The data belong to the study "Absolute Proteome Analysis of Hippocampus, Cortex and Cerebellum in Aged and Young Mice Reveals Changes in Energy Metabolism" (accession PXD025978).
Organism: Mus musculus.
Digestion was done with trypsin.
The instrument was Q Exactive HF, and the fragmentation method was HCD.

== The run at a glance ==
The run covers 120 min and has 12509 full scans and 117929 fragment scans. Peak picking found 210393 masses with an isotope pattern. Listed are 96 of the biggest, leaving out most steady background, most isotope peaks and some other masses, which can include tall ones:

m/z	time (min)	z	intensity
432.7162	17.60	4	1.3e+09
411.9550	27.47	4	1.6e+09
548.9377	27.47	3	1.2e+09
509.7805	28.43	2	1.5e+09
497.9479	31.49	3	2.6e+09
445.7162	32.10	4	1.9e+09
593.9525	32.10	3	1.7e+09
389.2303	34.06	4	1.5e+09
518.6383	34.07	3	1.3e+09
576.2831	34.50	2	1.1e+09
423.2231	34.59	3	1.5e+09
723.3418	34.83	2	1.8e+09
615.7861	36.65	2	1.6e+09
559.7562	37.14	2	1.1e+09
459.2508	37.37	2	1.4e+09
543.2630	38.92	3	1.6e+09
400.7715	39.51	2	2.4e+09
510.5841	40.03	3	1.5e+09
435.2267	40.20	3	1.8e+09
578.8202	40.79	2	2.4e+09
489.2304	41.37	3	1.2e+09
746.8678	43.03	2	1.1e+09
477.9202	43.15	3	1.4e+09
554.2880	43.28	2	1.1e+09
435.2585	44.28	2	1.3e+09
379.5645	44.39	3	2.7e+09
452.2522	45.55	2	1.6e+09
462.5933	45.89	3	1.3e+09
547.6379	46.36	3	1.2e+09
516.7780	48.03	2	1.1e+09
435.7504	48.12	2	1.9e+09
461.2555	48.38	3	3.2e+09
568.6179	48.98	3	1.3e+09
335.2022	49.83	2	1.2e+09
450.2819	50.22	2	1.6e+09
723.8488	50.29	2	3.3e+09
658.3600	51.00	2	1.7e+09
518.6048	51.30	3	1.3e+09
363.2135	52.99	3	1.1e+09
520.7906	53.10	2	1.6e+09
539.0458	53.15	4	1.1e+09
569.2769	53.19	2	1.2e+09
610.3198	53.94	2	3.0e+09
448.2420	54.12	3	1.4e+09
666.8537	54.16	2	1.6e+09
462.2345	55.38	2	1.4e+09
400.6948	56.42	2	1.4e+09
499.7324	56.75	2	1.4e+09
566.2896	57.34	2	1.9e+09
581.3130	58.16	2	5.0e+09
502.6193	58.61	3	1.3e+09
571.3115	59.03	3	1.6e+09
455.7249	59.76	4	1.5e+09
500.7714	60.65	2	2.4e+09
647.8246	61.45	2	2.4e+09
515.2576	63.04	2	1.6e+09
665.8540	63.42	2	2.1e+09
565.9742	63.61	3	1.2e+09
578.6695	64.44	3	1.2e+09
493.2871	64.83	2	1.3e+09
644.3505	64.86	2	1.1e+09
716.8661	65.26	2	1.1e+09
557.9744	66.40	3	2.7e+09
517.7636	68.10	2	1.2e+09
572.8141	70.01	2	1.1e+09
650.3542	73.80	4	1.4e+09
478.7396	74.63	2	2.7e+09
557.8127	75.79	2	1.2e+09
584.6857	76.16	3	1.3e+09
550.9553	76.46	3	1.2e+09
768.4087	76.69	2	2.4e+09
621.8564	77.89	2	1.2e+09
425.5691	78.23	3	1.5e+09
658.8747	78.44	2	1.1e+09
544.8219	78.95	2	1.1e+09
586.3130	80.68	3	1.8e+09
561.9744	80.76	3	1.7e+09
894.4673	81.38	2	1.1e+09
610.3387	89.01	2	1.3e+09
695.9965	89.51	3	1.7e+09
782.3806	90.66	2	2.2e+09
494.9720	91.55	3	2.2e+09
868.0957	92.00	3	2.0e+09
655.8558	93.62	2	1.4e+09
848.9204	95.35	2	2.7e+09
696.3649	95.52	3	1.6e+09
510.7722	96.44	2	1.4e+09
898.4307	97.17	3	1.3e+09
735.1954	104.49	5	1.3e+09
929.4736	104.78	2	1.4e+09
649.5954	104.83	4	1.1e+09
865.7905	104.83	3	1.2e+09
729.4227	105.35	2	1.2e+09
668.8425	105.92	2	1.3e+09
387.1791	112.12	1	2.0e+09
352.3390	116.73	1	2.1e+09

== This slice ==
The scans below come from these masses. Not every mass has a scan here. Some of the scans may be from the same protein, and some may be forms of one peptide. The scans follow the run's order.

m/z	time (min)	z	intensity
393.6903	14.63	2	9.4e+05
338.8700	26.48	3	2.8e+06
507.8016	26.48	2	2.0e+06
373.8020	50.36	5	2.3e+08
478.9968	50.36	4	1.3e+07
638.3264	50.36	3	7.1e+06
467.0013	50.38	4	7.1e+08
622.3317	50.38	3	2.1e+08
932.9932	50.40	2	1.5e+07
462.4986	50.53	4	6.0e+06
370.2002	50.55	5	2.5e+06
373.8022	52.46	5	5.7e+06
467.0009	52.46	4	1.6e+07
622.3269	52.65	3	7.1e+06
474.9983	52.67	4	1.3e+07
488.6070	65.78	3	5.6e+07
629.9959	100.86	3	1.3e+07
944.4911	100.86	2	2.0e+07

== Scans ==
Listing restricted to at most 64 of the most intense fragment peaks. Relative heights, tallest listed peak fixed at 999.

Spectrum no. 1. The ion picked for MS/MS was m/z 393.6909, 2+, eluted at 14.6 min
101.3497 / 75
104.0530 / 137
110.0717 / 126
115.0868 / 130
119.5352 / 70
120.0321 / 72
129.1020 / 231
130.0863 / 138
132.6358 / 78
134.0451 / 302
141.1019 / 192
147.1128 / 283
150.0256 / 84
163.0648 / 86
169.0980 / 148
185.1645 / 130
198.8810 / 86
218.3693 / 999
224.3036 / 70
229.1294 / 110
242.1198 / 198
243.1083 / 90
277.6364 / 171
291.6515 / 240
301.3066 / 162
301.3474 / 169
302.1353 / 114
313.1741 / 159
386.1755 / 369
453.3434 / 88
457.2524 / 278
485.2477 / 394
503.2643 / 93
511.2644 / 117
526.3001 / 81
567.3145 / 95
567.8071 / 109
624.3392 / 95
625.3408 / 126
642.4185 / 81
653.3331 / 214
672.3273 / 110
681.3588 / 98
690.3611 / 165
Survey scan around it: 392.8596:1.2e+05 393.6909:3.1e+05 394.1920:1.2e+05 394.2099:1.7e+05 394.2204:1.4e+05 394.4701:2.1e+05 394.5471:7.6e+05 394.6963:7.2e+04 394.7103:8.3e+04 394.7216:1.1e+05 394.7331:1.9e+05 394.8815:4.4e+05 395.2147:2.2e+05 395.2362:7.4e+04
Putative peptide: GGDRVPAD - probable, 95%
Source protein: Sodium/potassium-transporting ATPase subunit alpha-3 (Atp1a3, Q6PIC6) (or a close relative)
Peak annotations:
y1 134.0451
y3 302.1353
y6 672.3273
b4 386.1755
b5 485.2477
b6²⁺ 291.6515
b7 653.3331
a5 457.2524
a7 625.3408

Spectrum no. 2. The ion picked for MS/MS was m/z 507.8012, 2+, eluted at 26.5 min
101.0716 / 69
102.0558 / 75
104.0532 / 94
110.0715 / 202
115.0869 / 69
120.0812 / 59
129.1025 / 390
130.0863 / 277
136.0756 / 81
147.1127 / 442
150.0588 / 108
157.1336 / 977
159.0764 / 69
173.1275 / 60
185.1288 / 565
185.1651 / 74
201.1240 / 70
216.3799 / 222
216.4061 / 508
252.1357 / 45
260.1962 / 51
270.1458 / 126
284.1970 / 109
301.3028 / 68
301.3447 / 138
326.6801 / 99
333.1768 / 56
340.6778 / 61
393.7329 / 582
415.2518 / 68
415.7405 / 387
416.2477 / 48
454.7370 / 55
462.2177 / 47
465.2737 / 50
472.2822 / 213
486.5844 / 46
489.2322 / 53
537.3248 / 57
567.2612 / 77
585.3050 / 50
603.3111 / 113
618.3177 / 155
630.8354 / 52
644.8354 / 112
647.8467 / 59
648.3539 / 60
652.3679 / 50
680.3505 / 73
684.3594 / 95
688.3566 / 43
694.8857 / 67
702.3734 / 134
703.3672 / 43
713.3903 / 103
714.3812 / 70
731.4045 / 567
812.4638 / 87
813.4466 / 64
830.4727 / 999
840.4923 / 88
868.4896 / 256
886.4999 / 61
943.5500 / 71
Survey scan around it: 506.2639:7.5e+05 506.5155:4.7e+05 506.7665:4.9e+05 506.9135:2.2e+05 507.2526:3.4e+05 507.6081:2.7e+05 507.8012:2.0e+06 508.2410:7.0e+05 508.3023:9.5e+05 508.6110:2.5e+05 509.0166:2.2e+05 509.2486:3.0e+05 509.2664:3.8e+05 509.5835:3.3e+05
Putative peptide: ALVIREGEK - secure, 99%
Source protein: Sodium/potassium-transporting ATPase subunit alpha-3 (Atp1a3, Q6PIC6) (or a close relative)
Peak annotations:
y1 147.1127
y3 333.1768
y4 462.2177
y5 618.3177
y6 731.4045
y7 830.4727
y7²⁺ 415.7405
y8 943.5500
y8²⁺ 472.2822
b2 185.1288
b3 284.1970
b8 868.4896
y1-H2O 129.1025
y1-NH3 130.0863
y6-H2O 713.3903
y6-NH3 714.3812
y7-H2O 812.4638
y7-NH3 813.4466
a2 157.1336
a8 840.4923
E immonium 102.0558

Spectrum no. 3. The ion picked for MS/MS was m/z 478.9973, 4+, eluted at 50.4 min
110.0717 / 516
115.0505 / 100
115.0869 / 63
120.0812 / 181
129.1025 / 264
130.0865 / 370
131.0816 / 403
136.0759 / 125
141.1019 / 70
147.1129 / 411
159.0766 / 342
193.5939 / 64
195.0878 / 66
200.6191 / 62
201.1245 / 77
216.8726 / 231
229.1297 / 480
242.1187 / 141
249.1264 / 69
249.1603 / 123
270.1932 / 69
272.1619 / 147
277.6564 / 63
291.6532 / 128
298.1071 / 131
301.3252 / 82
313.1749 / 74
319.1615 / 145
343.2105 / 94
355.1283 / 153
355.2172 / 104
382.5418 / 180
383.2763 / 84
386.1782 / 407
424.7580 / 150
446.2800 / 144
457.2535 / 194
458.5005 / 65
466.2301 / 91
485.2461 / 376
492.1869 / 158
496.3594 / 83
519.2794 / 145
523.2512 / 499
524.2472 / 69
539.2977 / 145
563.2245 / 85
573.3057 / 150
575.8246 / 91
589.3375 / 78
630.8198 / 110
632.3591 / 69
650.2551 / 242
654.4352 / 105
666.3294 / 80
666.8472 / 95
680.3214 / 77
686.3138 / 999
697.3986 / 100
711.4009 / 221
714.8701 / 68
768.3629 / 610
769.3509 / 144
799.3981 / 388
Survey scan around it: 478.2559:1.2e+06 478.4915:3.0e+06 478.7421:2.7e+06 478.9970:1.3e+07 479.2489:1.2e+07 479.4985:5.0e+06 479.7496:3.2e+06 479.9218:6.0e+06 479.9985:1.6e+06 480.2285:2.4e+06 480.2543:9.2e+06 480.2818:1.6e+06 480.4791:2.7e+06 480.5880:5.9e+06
Compared with scan 1, this peptide measures about 1126.59 Da heavier. Shared peaks include that scan's b4, b5 and b6²⁺.
Putative peptide: GGDRVPADLRIISAHGC(+47.98)K - probable, 90%
Source protein: Sodium/potassium-transporting ATPase subunit alpha-3 (Atp1a3, Q6PIC6)
Peak annotations:
y1 147.1129
y2 298.1071
y3 355.1283
y4 492.1869
y5 563.2245
y6 650.2551
y10²⁺ 573.3057
y10³⁺ 382.5418
y11²⁺ 630.8198
y13²⁺ 714.8701
b2 115.0505
b4 386.1782
b4²⁺ 193.5939
b5 485.2461
b6²⁺ 291.6532
b8 768.3629
b10²⁺ 519.2794
b11²⁺ 575.8246
b12²⁺ 632.3591
b14²⁺ 711.4009
b16³⁺ 539.2977
y1-H2O 129.1025
y1-NH3 130.0865
a5 457.2535
int. SA-CO 131.0816
int. SA 159.0766
int. HG 195.0878
int. IS 201.1245
int. LR 270.1932
int. ISA 272.1619
int. LRI 383.2763
int. LRII 496.3594
H immonium 110.0717

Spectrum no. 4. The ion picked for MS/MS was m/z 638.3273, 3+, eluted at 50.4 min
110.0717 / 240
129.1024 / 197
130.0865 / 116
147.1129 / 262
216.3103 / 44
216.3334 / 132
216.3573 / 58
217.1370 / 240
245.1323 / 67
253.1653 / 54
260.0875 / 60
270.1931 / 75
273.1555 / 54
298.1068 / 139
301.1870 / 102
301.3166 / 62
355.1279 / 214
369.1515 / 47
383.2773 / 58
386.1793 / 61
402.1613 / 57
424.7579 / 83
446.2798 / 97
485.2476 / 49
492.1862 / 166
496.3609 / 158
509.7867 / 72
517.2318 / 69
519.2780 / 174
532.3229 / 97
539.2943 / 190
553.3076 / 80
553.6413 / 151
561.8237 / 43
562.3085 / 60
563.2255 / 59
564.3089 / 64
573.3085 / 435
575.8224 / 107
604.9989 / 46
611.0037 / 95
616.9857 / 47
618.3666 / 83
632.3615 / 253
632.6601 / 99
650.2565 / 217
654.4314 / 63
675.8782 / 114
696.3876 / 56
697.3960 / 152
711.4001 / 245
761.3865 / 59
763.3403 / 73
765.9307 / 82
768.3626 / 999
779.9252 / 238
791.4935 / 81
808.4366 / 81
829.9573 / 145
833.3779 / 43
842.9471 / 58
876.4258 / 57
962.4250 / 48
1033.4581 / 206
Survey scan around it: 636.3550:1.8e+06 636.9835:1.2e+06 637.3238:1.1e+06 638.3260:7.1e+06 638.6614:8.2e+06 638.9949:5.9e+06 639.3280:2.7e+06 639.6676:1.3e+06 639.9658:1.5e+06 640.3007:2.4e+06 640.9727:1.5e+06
Same neutral mass as scan 3, in a different charge state and at about the same time. Shared peaks include that scan's b14²⁺, y1, y2, y3, y4, y5, y6 and y10²⁺.
Putative peptide: GGDRVPADLRIISAHGC(+47.98)K - probable, 90%
Source protein: Sodium/potassium-transporting ATPase subunit alpha-3 (Atp1a3, Q6PIC6)
Peak annotations:
y1 147.1129
y2 298.1068
y3 355.1279
y4 492.1862
y5 563.2255
y6 650.2565
y7 763.3403
y8 876.4258
y10²⁺ 573.3085
b4 386.1793
b5 485.2476
b8 768.3626
b10²⁺ 519.2780
b11²⁺ 575.8224
b12²⁺ 632.3615
b13²⁺ 675.8782
b14²⁺ 711.4001
b15²⁺ 779.9252
b16²⁺ 808.4366
y1-H2O 129.1024
y1-NH3 130.0865
y10-H2O²⁺ 564.3089
b4-NH3 369.1515
int. LR 270.1931
int. LRI 383.2773
int. LRII 496.3609
int. PADLR 553.3076
H immonium 110.0717

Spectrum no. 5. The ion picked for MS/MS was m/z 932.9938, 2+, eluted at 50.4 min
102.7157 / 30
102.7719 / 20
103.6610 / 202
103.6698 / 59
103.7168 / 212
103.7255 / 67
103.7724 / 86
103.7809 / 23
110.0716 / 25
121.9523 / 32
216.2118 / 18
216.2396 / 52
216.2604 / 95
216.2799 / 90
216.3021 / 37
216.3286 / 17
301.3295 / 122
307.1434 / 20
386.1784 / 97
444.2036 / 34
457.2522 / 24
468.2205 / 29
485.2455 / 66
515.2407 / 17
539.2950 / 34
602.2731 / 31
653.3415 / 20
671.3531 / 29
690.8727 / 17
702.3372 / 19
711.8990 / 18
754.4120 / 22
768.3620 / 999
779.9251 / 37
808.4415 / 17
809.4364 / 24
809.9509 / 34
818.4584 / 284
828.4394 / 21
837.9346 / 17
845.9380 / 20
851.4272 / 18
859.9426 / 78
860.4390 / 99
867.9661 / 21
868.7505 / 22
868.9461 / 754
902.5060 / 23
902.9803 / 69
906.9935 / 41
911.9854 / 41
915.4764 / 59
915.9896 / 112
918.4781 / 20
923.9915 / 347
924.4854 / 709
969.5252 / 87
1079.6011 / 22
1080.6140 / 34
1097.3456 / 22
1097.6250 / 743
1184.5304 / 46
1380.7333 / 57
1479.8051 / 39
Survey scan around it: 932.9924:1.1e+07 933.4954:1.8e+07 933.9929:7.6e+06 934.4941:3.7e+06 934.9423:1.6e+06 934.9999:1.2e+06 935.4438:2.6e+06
Compared with scan 4, the neutral mass is about 47.99 Da lighter. Recurring here: that scan's b4, b5, b8, b15²⁺ and b16²⁺. Shifted by that mass: scan 4's y3 to 307.1434, y4 to 444.2036, y5 to 515.2407, y6 to 602.2731, y8 to 828.4394.
Putative peptide: GGDRVPADLRIISAHGCK - secure, 99%
Source protein: Sodium/potassium-transporting ATPase subunit alpha-3 (Atp1a3, Q6PIC6)
Peak annotations:
y3 307.1434
y4 444.2036
y5 515.2407
y6 602.2731
y8 828.4394
y10 1097.6250
y13 1380.7333
y13²⁺ 690.8727
y14 1479.8051
y15²⁺ 818.4584
b4 386.1784
b5 485.2455
b7 653.3415
b8 768.3620
b15²⁺ 779.9251
b16²⁺ 808.4415
b17²⁺ 859.9426
y10-H2O 1079.6011
y15-NH3²⁺ 809.9509
b5-NH3 468.2205
b17-NH3²⁺ 851.4272
a5 457.2522
precursor-H2O²⁺ 923.9915
precursor-NH3²⁺ 924.4854
H immonium 110.0716
b17²⁺ M+1 860.4390

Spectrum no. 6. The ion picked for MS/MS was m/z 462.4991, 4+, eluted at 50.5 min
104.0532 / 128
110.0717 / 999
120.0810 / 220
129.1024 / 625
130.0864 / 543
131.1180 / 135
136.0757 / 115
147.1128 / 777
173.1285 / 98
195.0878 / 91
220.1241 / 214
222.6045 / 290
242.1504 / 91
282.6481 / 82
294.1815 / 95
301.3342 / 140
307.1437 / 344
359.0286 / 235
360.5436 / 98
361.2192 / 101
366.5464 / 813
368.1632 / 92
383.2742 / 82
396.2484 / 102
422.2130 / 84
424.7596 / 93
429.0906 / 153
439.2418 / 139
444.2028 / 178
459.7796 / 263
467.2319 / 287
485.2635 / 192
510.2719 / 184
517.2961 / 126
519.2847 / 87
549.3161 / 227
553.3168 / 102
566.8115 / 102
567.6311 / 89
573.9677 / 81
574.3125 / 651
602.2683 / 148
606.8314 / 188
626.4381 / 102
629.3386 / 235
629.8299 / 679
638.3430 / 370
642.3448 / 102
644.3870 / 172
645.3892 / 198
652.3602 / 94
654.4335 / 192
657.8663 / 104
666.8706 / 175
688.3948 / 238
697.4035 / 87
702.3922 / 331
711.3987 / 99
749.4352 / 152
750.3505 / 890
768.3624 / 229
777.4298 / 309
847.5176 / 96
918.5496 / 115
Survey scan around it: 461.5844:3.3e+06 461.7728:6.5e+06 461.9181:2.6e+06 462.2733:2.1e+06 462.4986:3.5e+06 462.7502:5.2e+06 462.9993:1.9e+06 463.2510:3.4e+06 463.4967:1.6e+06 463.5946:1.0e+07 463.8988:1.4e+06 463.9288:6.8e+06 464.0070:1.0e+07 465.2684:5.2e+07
Compared with scan 5, this peptide measures about 18.01 Da lighter. Recurring here: scan 5's y3, y4 and y6. Shifted by that mass: scan 5's b4 to 368.1632, b5 to 467.2319, b8 to 750.3505.
Putative peptide: GGD(-18.01)RVPADLRIISAHGCK - probable, 85%
Source protein: Sodium/potassium-transporting ATPase subunit alpha-3 (Atp1a3, Q6PIC6)
Peak annotations:
y1 147.1128
y3 307.1437
y4 444.2028
y4²⁺ 222.6045
y6 602.2683
y10²⁺ 549.3161
y10³⁺ 366.5464
y11²⁺ 606.8314
y12²⁺ 642.3448
b4 368.1632
b5 467.2319
b6²⁺ 282.6481
b8 750.3505
b10²⁺ 510.2719
b11²⁺ 566.8115
b13²⁺ 666.8706
b14²⁺ 702.3922
b17³⁺ 567.6311
y1-H2O 129.1024
y1-NH3 130.0864
b13-H2O²⁺ 657.8663
a5 439.2418
int. HG 195.0878
int. LRI 383.2742
H immonium 110.0717

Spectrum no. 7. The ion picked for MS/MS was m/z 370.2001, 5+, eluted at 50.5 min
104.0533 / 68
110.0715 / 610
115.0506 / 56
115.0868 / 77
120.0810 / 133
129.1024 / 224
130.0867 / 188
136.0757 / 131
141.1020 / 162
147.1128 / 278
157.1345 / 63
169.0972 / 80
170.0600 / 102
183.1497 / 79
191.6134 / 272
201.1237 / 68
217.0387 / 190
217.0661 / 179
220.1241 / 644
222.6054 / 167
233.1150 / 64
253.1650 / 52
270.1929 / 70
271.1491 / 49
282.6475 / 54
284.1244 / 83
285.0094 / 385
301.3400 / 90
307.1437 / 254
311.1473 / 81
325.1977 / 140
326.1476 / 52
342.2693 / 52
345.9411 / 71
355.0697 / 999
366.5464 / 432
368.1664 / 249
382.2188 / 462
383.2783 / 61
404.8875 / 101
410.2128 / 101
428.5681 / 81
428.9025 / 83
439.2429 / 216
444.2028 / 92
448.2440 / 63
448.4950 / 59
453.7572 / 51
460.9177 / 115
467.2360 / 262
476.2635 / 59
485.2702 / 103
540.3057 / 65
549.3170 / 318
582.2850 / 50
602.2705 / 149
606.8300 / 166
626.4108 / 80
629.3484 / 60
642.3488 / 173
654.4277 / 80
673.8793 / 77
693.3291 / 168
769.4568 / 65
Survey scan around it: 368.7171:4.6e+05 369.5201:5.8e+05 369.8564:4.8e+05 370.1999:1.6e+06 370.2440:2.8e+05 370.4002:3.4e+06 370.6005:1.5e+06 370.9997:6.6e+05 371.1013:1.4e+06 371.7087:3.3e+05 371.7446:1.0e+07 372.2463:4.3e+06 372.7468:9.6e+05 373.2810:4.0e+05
The same neutral mass as scan 6, in a different charge state and at about the same time. Recurring here: that scan's y3, y4, y4²⁺, y6, y10²⁺, y10³⁺, y11²⁺ and y12²⁺.
Putative peptide: GGD(-18.01)RVPADLRIISAHGCK - probable, 85%
Source protein: Sodium/potassium-transporting ATPase subunit alpha-3 (Atp1a3, Q6PIC6)
Peak annotations:
y1 147.1128
y3 307.1437
y4 444.2028
y4²⁺ 222.6054
y6 602.2705
y10²⁺ 549.3170
y10³⁺ 366.5464
y11²⁺ 606.8300
y11³⁺ 404.8875
y12²⁺ 642.3488
y12³⁺ 428.5681
y13³⁺ 460.9177
b2 115.0506
b4 368.1664
b5 467.2360
b6²⁺ 282.6475
y1-H2O 129.1024
y1-NH3 130.0867
y10-H2O²⁺ 540.3057
a5 439.2429
int. PAD 284.1244
int. GD(-18.01)R 311.1473
int. LRI 383.2783
int. GD(-18.01)RV 410.2128
H immonium 110.0715
y12³⁺ M+1 428.9025

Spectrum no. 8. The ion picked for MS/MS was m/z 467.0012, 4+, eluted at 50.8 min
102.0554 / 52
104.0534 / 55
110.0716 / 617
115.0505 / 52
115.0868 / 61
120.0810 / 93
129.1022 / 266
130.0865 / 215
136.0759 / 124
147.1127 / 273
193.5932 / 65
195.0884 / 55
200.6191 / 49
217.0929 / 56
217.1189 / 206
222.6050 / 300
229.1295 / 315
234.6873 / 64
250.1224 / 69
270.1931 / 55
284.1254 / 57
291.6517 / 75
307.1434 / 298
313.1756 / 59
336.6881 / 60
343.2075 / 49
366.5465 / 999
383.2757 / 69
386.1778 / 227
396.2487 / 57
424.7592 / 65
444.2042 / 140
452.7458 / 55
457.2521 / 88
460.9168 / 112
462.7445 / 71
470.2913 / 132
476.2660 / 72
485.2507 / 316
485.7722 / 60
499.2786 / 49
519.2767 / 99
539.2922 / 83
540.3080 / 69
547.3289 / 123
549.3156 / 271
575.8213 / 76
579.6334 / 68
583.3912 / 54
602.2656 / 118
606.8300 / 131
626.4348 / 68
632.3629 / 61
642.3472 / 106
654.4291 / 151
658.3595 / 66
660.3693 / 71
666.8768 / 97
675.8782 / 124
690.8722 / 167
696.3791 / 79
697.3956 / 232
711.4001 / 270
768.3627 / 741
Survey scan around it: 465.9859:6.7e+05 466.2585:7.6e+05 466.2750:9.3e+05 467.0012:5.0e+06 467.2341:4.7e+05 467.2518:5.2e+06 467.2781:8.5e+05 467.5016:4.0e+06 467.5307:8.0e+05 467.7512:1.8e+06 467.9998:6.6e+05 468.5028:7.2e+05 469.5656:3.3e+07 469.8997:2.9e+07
Same neutral mass as scan 5, in a different charge state and at about the same time. The peaks in common include that scan's b4, b5, b8, y3, y4, y6 and y13²⁺.
Putative peptide: GGDRVPADLRIISAHGCK - secure, 99%
Source protein: Sodium/potassium-transporting ATPase subunit alpha-3 (Atp1a3, Q6PIC6)
Peak annotations:
y1 147.1127
y2 250.1224
y3 307.1434
y4 444.2042
y4²⁺ 222.6050
y6 602.2656
y10²⁺ 549.3156
y10³⁺ 366.5465
y11²⁺ 606.8300
y12²⁺ 642.3472
y13²⁺ 690.8722
y13³⁺ 460.9168
y17⁴⁺ 452.7458
b2 115.0505
b4 386.1778
b4²⁺ 193.5932
b5 485.2507
b6²⁺ 291.6517
b8 768.3627
b10²⁺ 519.2767
b11²⁺ 575.8213
b12²⁺ 632.3629
b13²⁺ 675.8782
b14²⁺ 711.4001
b16³⁺ 539.2922
y1-H2O 129.1022
y1-NH3 130.0865
y10-H2O²⁺ 540.3080
b13-H2O²⁺ 666.8768
a5 457.2521
precursor-NH3⁴⁺ 462.7445
int. HG 195.0884
int. LR 270.1931
int. PAD 284.1254
int. LRI 383.2757
H immonium 110.0716

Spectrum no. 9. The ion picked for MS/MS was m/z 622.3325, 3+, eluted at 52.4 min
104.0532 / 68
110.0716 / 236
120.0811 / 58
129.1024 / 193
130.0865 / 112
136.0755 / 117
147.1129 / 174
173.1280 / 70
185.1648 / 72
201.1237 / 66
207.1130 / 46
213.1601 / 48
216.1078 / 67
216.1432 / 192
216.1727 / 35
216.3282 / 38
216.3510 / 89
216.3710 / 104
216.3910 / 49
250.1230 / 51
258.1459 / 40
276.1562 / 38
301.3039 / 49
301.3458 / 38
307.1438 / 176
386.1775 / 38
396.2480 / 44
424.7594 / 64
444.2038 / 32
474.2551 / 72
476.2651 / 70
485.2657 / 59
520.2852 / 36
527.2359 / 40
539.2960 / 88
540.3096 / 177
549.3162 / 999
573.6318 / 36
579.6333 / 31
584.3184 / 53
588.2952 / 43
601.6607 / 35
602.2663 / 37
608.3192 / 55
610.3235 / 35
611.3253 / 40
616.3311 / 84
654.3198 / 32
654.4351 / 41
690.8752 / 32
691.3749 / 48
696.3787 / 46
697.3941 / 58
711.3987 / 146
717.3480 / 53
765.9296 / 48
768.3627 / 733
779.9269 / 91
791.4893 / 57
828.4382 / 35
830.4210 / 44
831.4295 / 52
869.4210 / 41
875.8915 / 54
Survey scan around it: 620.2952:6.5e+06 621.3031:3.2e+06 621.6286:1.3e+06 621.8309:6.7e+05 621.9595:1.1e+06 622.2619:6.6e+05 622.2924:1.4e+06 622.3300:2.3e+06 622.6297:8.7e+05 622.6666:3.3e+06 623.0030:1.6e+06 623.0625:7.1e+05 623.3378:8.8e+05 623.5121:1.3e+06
The same neutral mass as scan 8, at another charge, but 2 min later. Shared peaks include scan 8's b14²⁺, y1, y2, y3, y4, y6, y10²⁺ and y13²⁺.
Putative peptide: GGDRVPADLRIISAHGCK - secure, 99%
Source protein: Sodium/potassium-transporting ATPase subunit alpha-3 (Atp1a3, Q6PIC6)
Peak annotations:
y1 147.1129
y2 250.1230
y3 307.1438
y4 444.2038
y6 602.2663
y8 828.4382
y10²⁺ 549.3162
y13²⁺ 690.8752
y16³⁺ 584.3184
b4 386.1775
b8 768.3627
b14²⁺ 711.3987
b15²⁺ 779.9269
y1-H2O 129.1024
y1-NH3 130.0865
y10-H2O²⁺ 540.3096
precursor-H2O³⁺ 616.3311
int. IS-CO 173.1280
int. IS 201.1237
H immonium 110.0716
y13²⁺ M+1 691.3749

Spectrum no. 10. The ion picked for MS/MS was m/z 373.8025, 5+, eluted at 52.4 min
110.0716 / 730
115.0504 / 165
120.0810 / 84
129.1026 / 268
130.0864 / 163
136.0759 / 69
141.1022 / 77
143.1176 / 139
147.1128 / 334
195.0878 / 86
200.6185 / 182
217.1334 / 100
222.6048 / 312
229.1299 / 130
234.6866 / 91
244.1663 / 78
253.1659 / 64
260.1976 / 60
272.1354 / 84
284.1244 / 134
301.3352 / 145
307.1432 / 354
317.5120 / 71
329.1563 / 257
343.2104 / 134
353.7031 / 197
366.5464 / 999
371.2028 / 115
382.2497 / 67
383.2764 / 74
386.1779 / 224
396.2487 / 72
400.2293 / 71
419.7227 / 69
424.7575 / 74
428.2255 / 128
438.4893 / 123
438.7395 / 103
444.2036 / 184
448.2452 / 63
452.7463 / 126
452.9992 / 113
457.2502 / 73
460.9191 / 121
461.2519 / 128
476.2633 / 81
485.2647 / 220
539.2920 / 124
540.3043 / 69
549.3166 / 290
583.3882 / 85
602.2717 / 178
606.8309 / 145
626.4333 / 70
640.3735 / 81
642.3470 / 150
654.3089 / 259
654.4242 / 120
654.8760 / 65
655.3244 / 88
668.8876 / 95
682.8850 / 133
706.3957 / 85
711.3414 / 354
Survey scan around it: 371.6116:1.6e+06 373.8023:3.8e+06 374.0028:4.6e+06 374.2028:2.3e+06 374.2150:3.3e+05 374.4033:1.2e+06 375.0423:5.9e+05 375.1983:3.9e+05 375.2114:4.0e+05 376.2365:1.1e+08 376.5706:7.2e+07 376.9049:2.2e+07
Same neutral mass as scan 8, in a different charge state, but 2 min later. Recurring here: that scan's y4, y4²⁺, y6, y10²⁺, y10³⁺, y11²⁺, y12²⁺ and y13³⁺.
Putative peptide: GGDRVPADLRIISAHGCK - secure, 99%
Source protein: Sodium/potassium-transporting ATPase subunit alpha-3 (Atp1a3, Q6PIC6)
Peak annotations:
y1 147.1128
y3 307.1432
y4 444.2036
y4²⁺ 222.6048
y6 602.2717
y10²⁺ 549.3166
y10³⁺ 366.5464
y11²⁺ 606.8309
y12²⁺ 642.3470
y13³⁺ 460.9191
b2 115.0504
b4 386.1779
b16³⁺ 539.2920
y1-H2O 129.1026
y1-NH3 130.0864
int. HG 195.0878
int. DR 272.1354
int. PAD 284.1244
int. GDR 329.1563
int. DRV 371.2028
int. LRI 383.2764
int. GDRV 428.2255
H immonium 110.0716
y13³⁺ M+1 461.2519

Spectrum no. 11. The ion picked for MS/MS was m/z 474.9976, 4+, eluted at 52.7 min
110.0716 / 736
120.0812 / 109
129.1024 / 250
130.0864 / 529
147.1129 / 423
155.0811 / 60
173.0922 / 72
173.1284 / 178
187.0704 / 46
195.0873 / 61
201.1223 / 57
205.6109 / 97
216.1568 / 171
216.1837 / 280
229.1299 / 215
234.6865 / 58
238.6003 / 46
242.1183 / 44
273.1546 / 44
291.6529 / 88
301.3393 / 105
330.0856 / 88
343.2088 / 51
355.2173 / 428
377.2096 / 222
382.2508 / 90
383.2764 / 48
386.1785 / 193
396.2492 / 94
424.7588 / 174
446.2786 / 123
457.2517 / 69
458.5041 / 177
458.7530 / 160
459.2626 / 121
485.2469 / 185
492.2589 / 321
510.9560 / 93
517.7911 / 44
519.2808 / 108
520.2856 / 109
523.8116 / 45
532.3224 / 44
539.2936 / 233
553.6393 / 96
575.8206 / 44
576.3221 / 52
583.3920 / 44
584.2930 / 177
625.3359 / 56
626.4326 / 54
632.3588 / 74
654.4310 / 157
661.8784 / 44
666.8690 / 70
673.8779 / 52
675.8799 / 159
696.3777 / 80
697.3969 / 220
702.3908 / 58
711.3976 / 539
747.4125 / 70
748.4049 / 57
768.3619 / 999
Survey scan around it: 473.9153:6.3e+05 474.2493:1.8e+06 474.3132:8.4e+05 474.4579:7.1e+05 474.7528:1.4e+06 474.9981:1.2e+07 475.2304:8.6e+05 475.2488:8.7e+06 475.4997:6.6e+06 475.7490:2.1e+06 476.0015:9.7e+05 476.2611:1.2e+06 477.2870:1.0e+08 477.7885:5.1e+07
Against scan 10, the neutral mass is about 31.99 Da heavier. The peaks in common include scan 10's b4, b16³⁺ and y1. Shifted by that mass, divided by the ion's charge: that scan's y4²⁺ to 238.6003, y10³⁺ to 377.2096.
Putative peptide: GGDRVPADLRIISAHGC(+31.99)K - probable, 85%
Source protein: Sodium/potassium-transporting ATPase subunit alpha-3 (Atp1a3, Q6PIC6)
Peak annotations:
y1 147.1129
y4²⁺ 238.6003
y10³⁺ 377.2096
b4 386.1785
b5 485.2469
b6²⁺ 291.6529
b8 768.3619
b10²⁺ 519.2808
b11²⁺ 575.8206
b12²⁺ 632.3588
b13²⁺ 675.8799
b14²⁺ 711.3976
b15³⁺ 520.2856
b16³⁺ 539.2936
b17³⁺ 584.2930
y1-H2O 129.1024
y1-NH3 130.0864
b13-H2O²⁺ 666.8690
b14-H2O²⁺ 702.3908
a5 457.2517
int. IS-CO 173.1284
int. AD 187.0704
int. HG 195.0873
int. IS 201.1223
int. HGC(+31.99) 330.0856
int. LRI 383.2764
H immonium 110.0716
b11²⁺ M+1 576.3221

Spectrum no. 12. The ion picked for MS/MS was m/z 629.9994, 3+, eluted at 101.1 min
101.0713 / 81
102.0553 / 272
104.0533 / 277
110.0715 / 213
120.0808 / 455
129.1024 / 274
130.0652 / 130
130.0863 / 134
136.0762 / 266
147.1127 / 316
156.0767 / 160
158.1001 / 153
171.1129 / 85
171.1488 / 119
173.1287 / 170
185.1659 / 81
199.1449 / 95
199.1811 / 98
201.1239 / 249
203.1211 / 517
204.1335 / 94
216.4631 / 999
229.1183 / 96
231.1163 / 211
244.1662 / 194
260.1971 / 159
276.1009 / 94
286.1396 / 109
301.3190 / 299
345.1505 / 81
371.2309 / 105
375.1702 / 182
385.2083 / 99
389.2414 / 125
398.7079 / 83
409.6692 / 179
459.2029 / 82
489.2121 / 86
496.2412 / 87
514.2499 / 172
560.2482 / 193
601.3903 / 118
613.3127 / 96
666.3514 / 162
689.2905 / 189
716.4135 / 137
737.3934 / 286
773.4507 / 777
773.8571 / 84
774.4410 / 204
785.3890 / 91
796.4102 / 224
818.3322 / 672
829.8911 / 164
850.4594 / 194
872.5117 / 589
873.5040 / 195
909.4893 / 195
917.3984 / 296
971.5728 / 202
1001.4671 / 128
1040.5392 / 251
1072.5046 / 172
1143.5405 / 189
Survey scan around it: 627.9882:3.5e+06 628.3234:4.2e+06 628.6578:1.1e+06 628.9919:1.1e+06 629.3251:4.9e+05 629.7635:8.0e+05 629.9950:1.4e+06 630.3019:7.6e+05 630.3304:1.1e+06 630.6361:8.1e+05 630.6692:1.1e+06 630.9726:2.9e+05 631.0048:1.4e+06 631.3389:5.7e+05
Putative peptide: M(+15.99)QVNAEEVVVGDLVEIK - probable, 90%
Source protein: Sodium/potassium-transporting ATPase subunit alpha-3 (Atp1a3, Q6PIC6)
Peak annotations:
y1 147.1127
y2 260.1971
y3 389.2414
y5 601.3903
y6 716.4135
y7 773.4507
y8 872.5117
y9 971.5728
b2 276.1009
b3 375.1702
b4 489.2121
b5 560.2482
b6 689.2905
b7 818.3322
b8 917.3984
y1-H2O 129.1024
y1-NH3 130.0863
y3-H2O 371.2309
int. GDL 286.1396
int. VGDL 385.2083
Q immonium 101.0713
E immonium 102.0553
M immonium 104.0533

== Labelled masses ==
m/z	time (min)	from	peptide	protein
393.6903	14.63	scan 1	GGDRVPAD	Atp1a3 (or a close relative)
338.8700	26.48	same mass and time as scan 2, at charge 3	ALVIREGEK	Atp1a3 (or a close relative)
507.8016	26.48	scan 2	ALVIREGEK	Atp1a3 (or a close relative)
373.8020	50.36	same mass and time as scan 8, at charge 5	GGDRVPADLRIISAHGCK	Atp1a3
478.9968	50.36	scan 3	GGDRVPADLRIISAHGC(+47.98)K	Atp1a3
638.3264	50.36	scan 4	GGDRVPADLRIISAHGC(+47.98)K	Atp1a3
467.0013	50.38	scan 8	GGDRVPADLRIISAHGCK	Atp1a3
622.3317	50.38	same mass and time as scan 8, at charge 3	GGDRVPADLRIISAHGCK	Atp1a3
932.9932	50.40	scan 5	GGDRVPADLRIISAHGCK	Atp1a3
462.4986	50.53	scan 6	GGD(-18.01)RVPADLRIISAHGCK	Atp1a3
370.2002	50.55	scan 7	GGD(-18.01)RVPADLRIISAHGCK	Atp1a3
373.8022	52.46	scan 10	GGDRVPADLRIISAHGCK	Atp1a3
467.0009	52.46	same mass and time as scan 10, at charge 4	GGDRVPADLRIISAHGCK	Atp1a3
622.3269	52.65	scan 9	GGDRVPADLRIISAHGCK	Atp1a3
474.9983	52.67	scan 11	GGDRVPADLRIISAHGC(+31.99)K	Atp1a3
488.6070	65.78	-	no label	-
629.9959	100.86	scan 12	M(+15.99)QVNAEEVVVGDLVEIK	Atp1a3
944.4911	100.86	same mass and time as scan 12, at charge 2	M(+15.99)QVNAEEVVVGDLVEIK	Atp1a3

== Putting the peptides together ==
- Scans 1, 2, 3, 4, 5, 6, 7, 8, 9, 10, 11 and 12: 4 peptides of Sodium/potassium-transporting ATPase subunit alpha-3 (Atp1a3, Q6PIC6). These scans cover residues 159-202 of its 1013 residues. 2 of the peptides could also come from a close relative.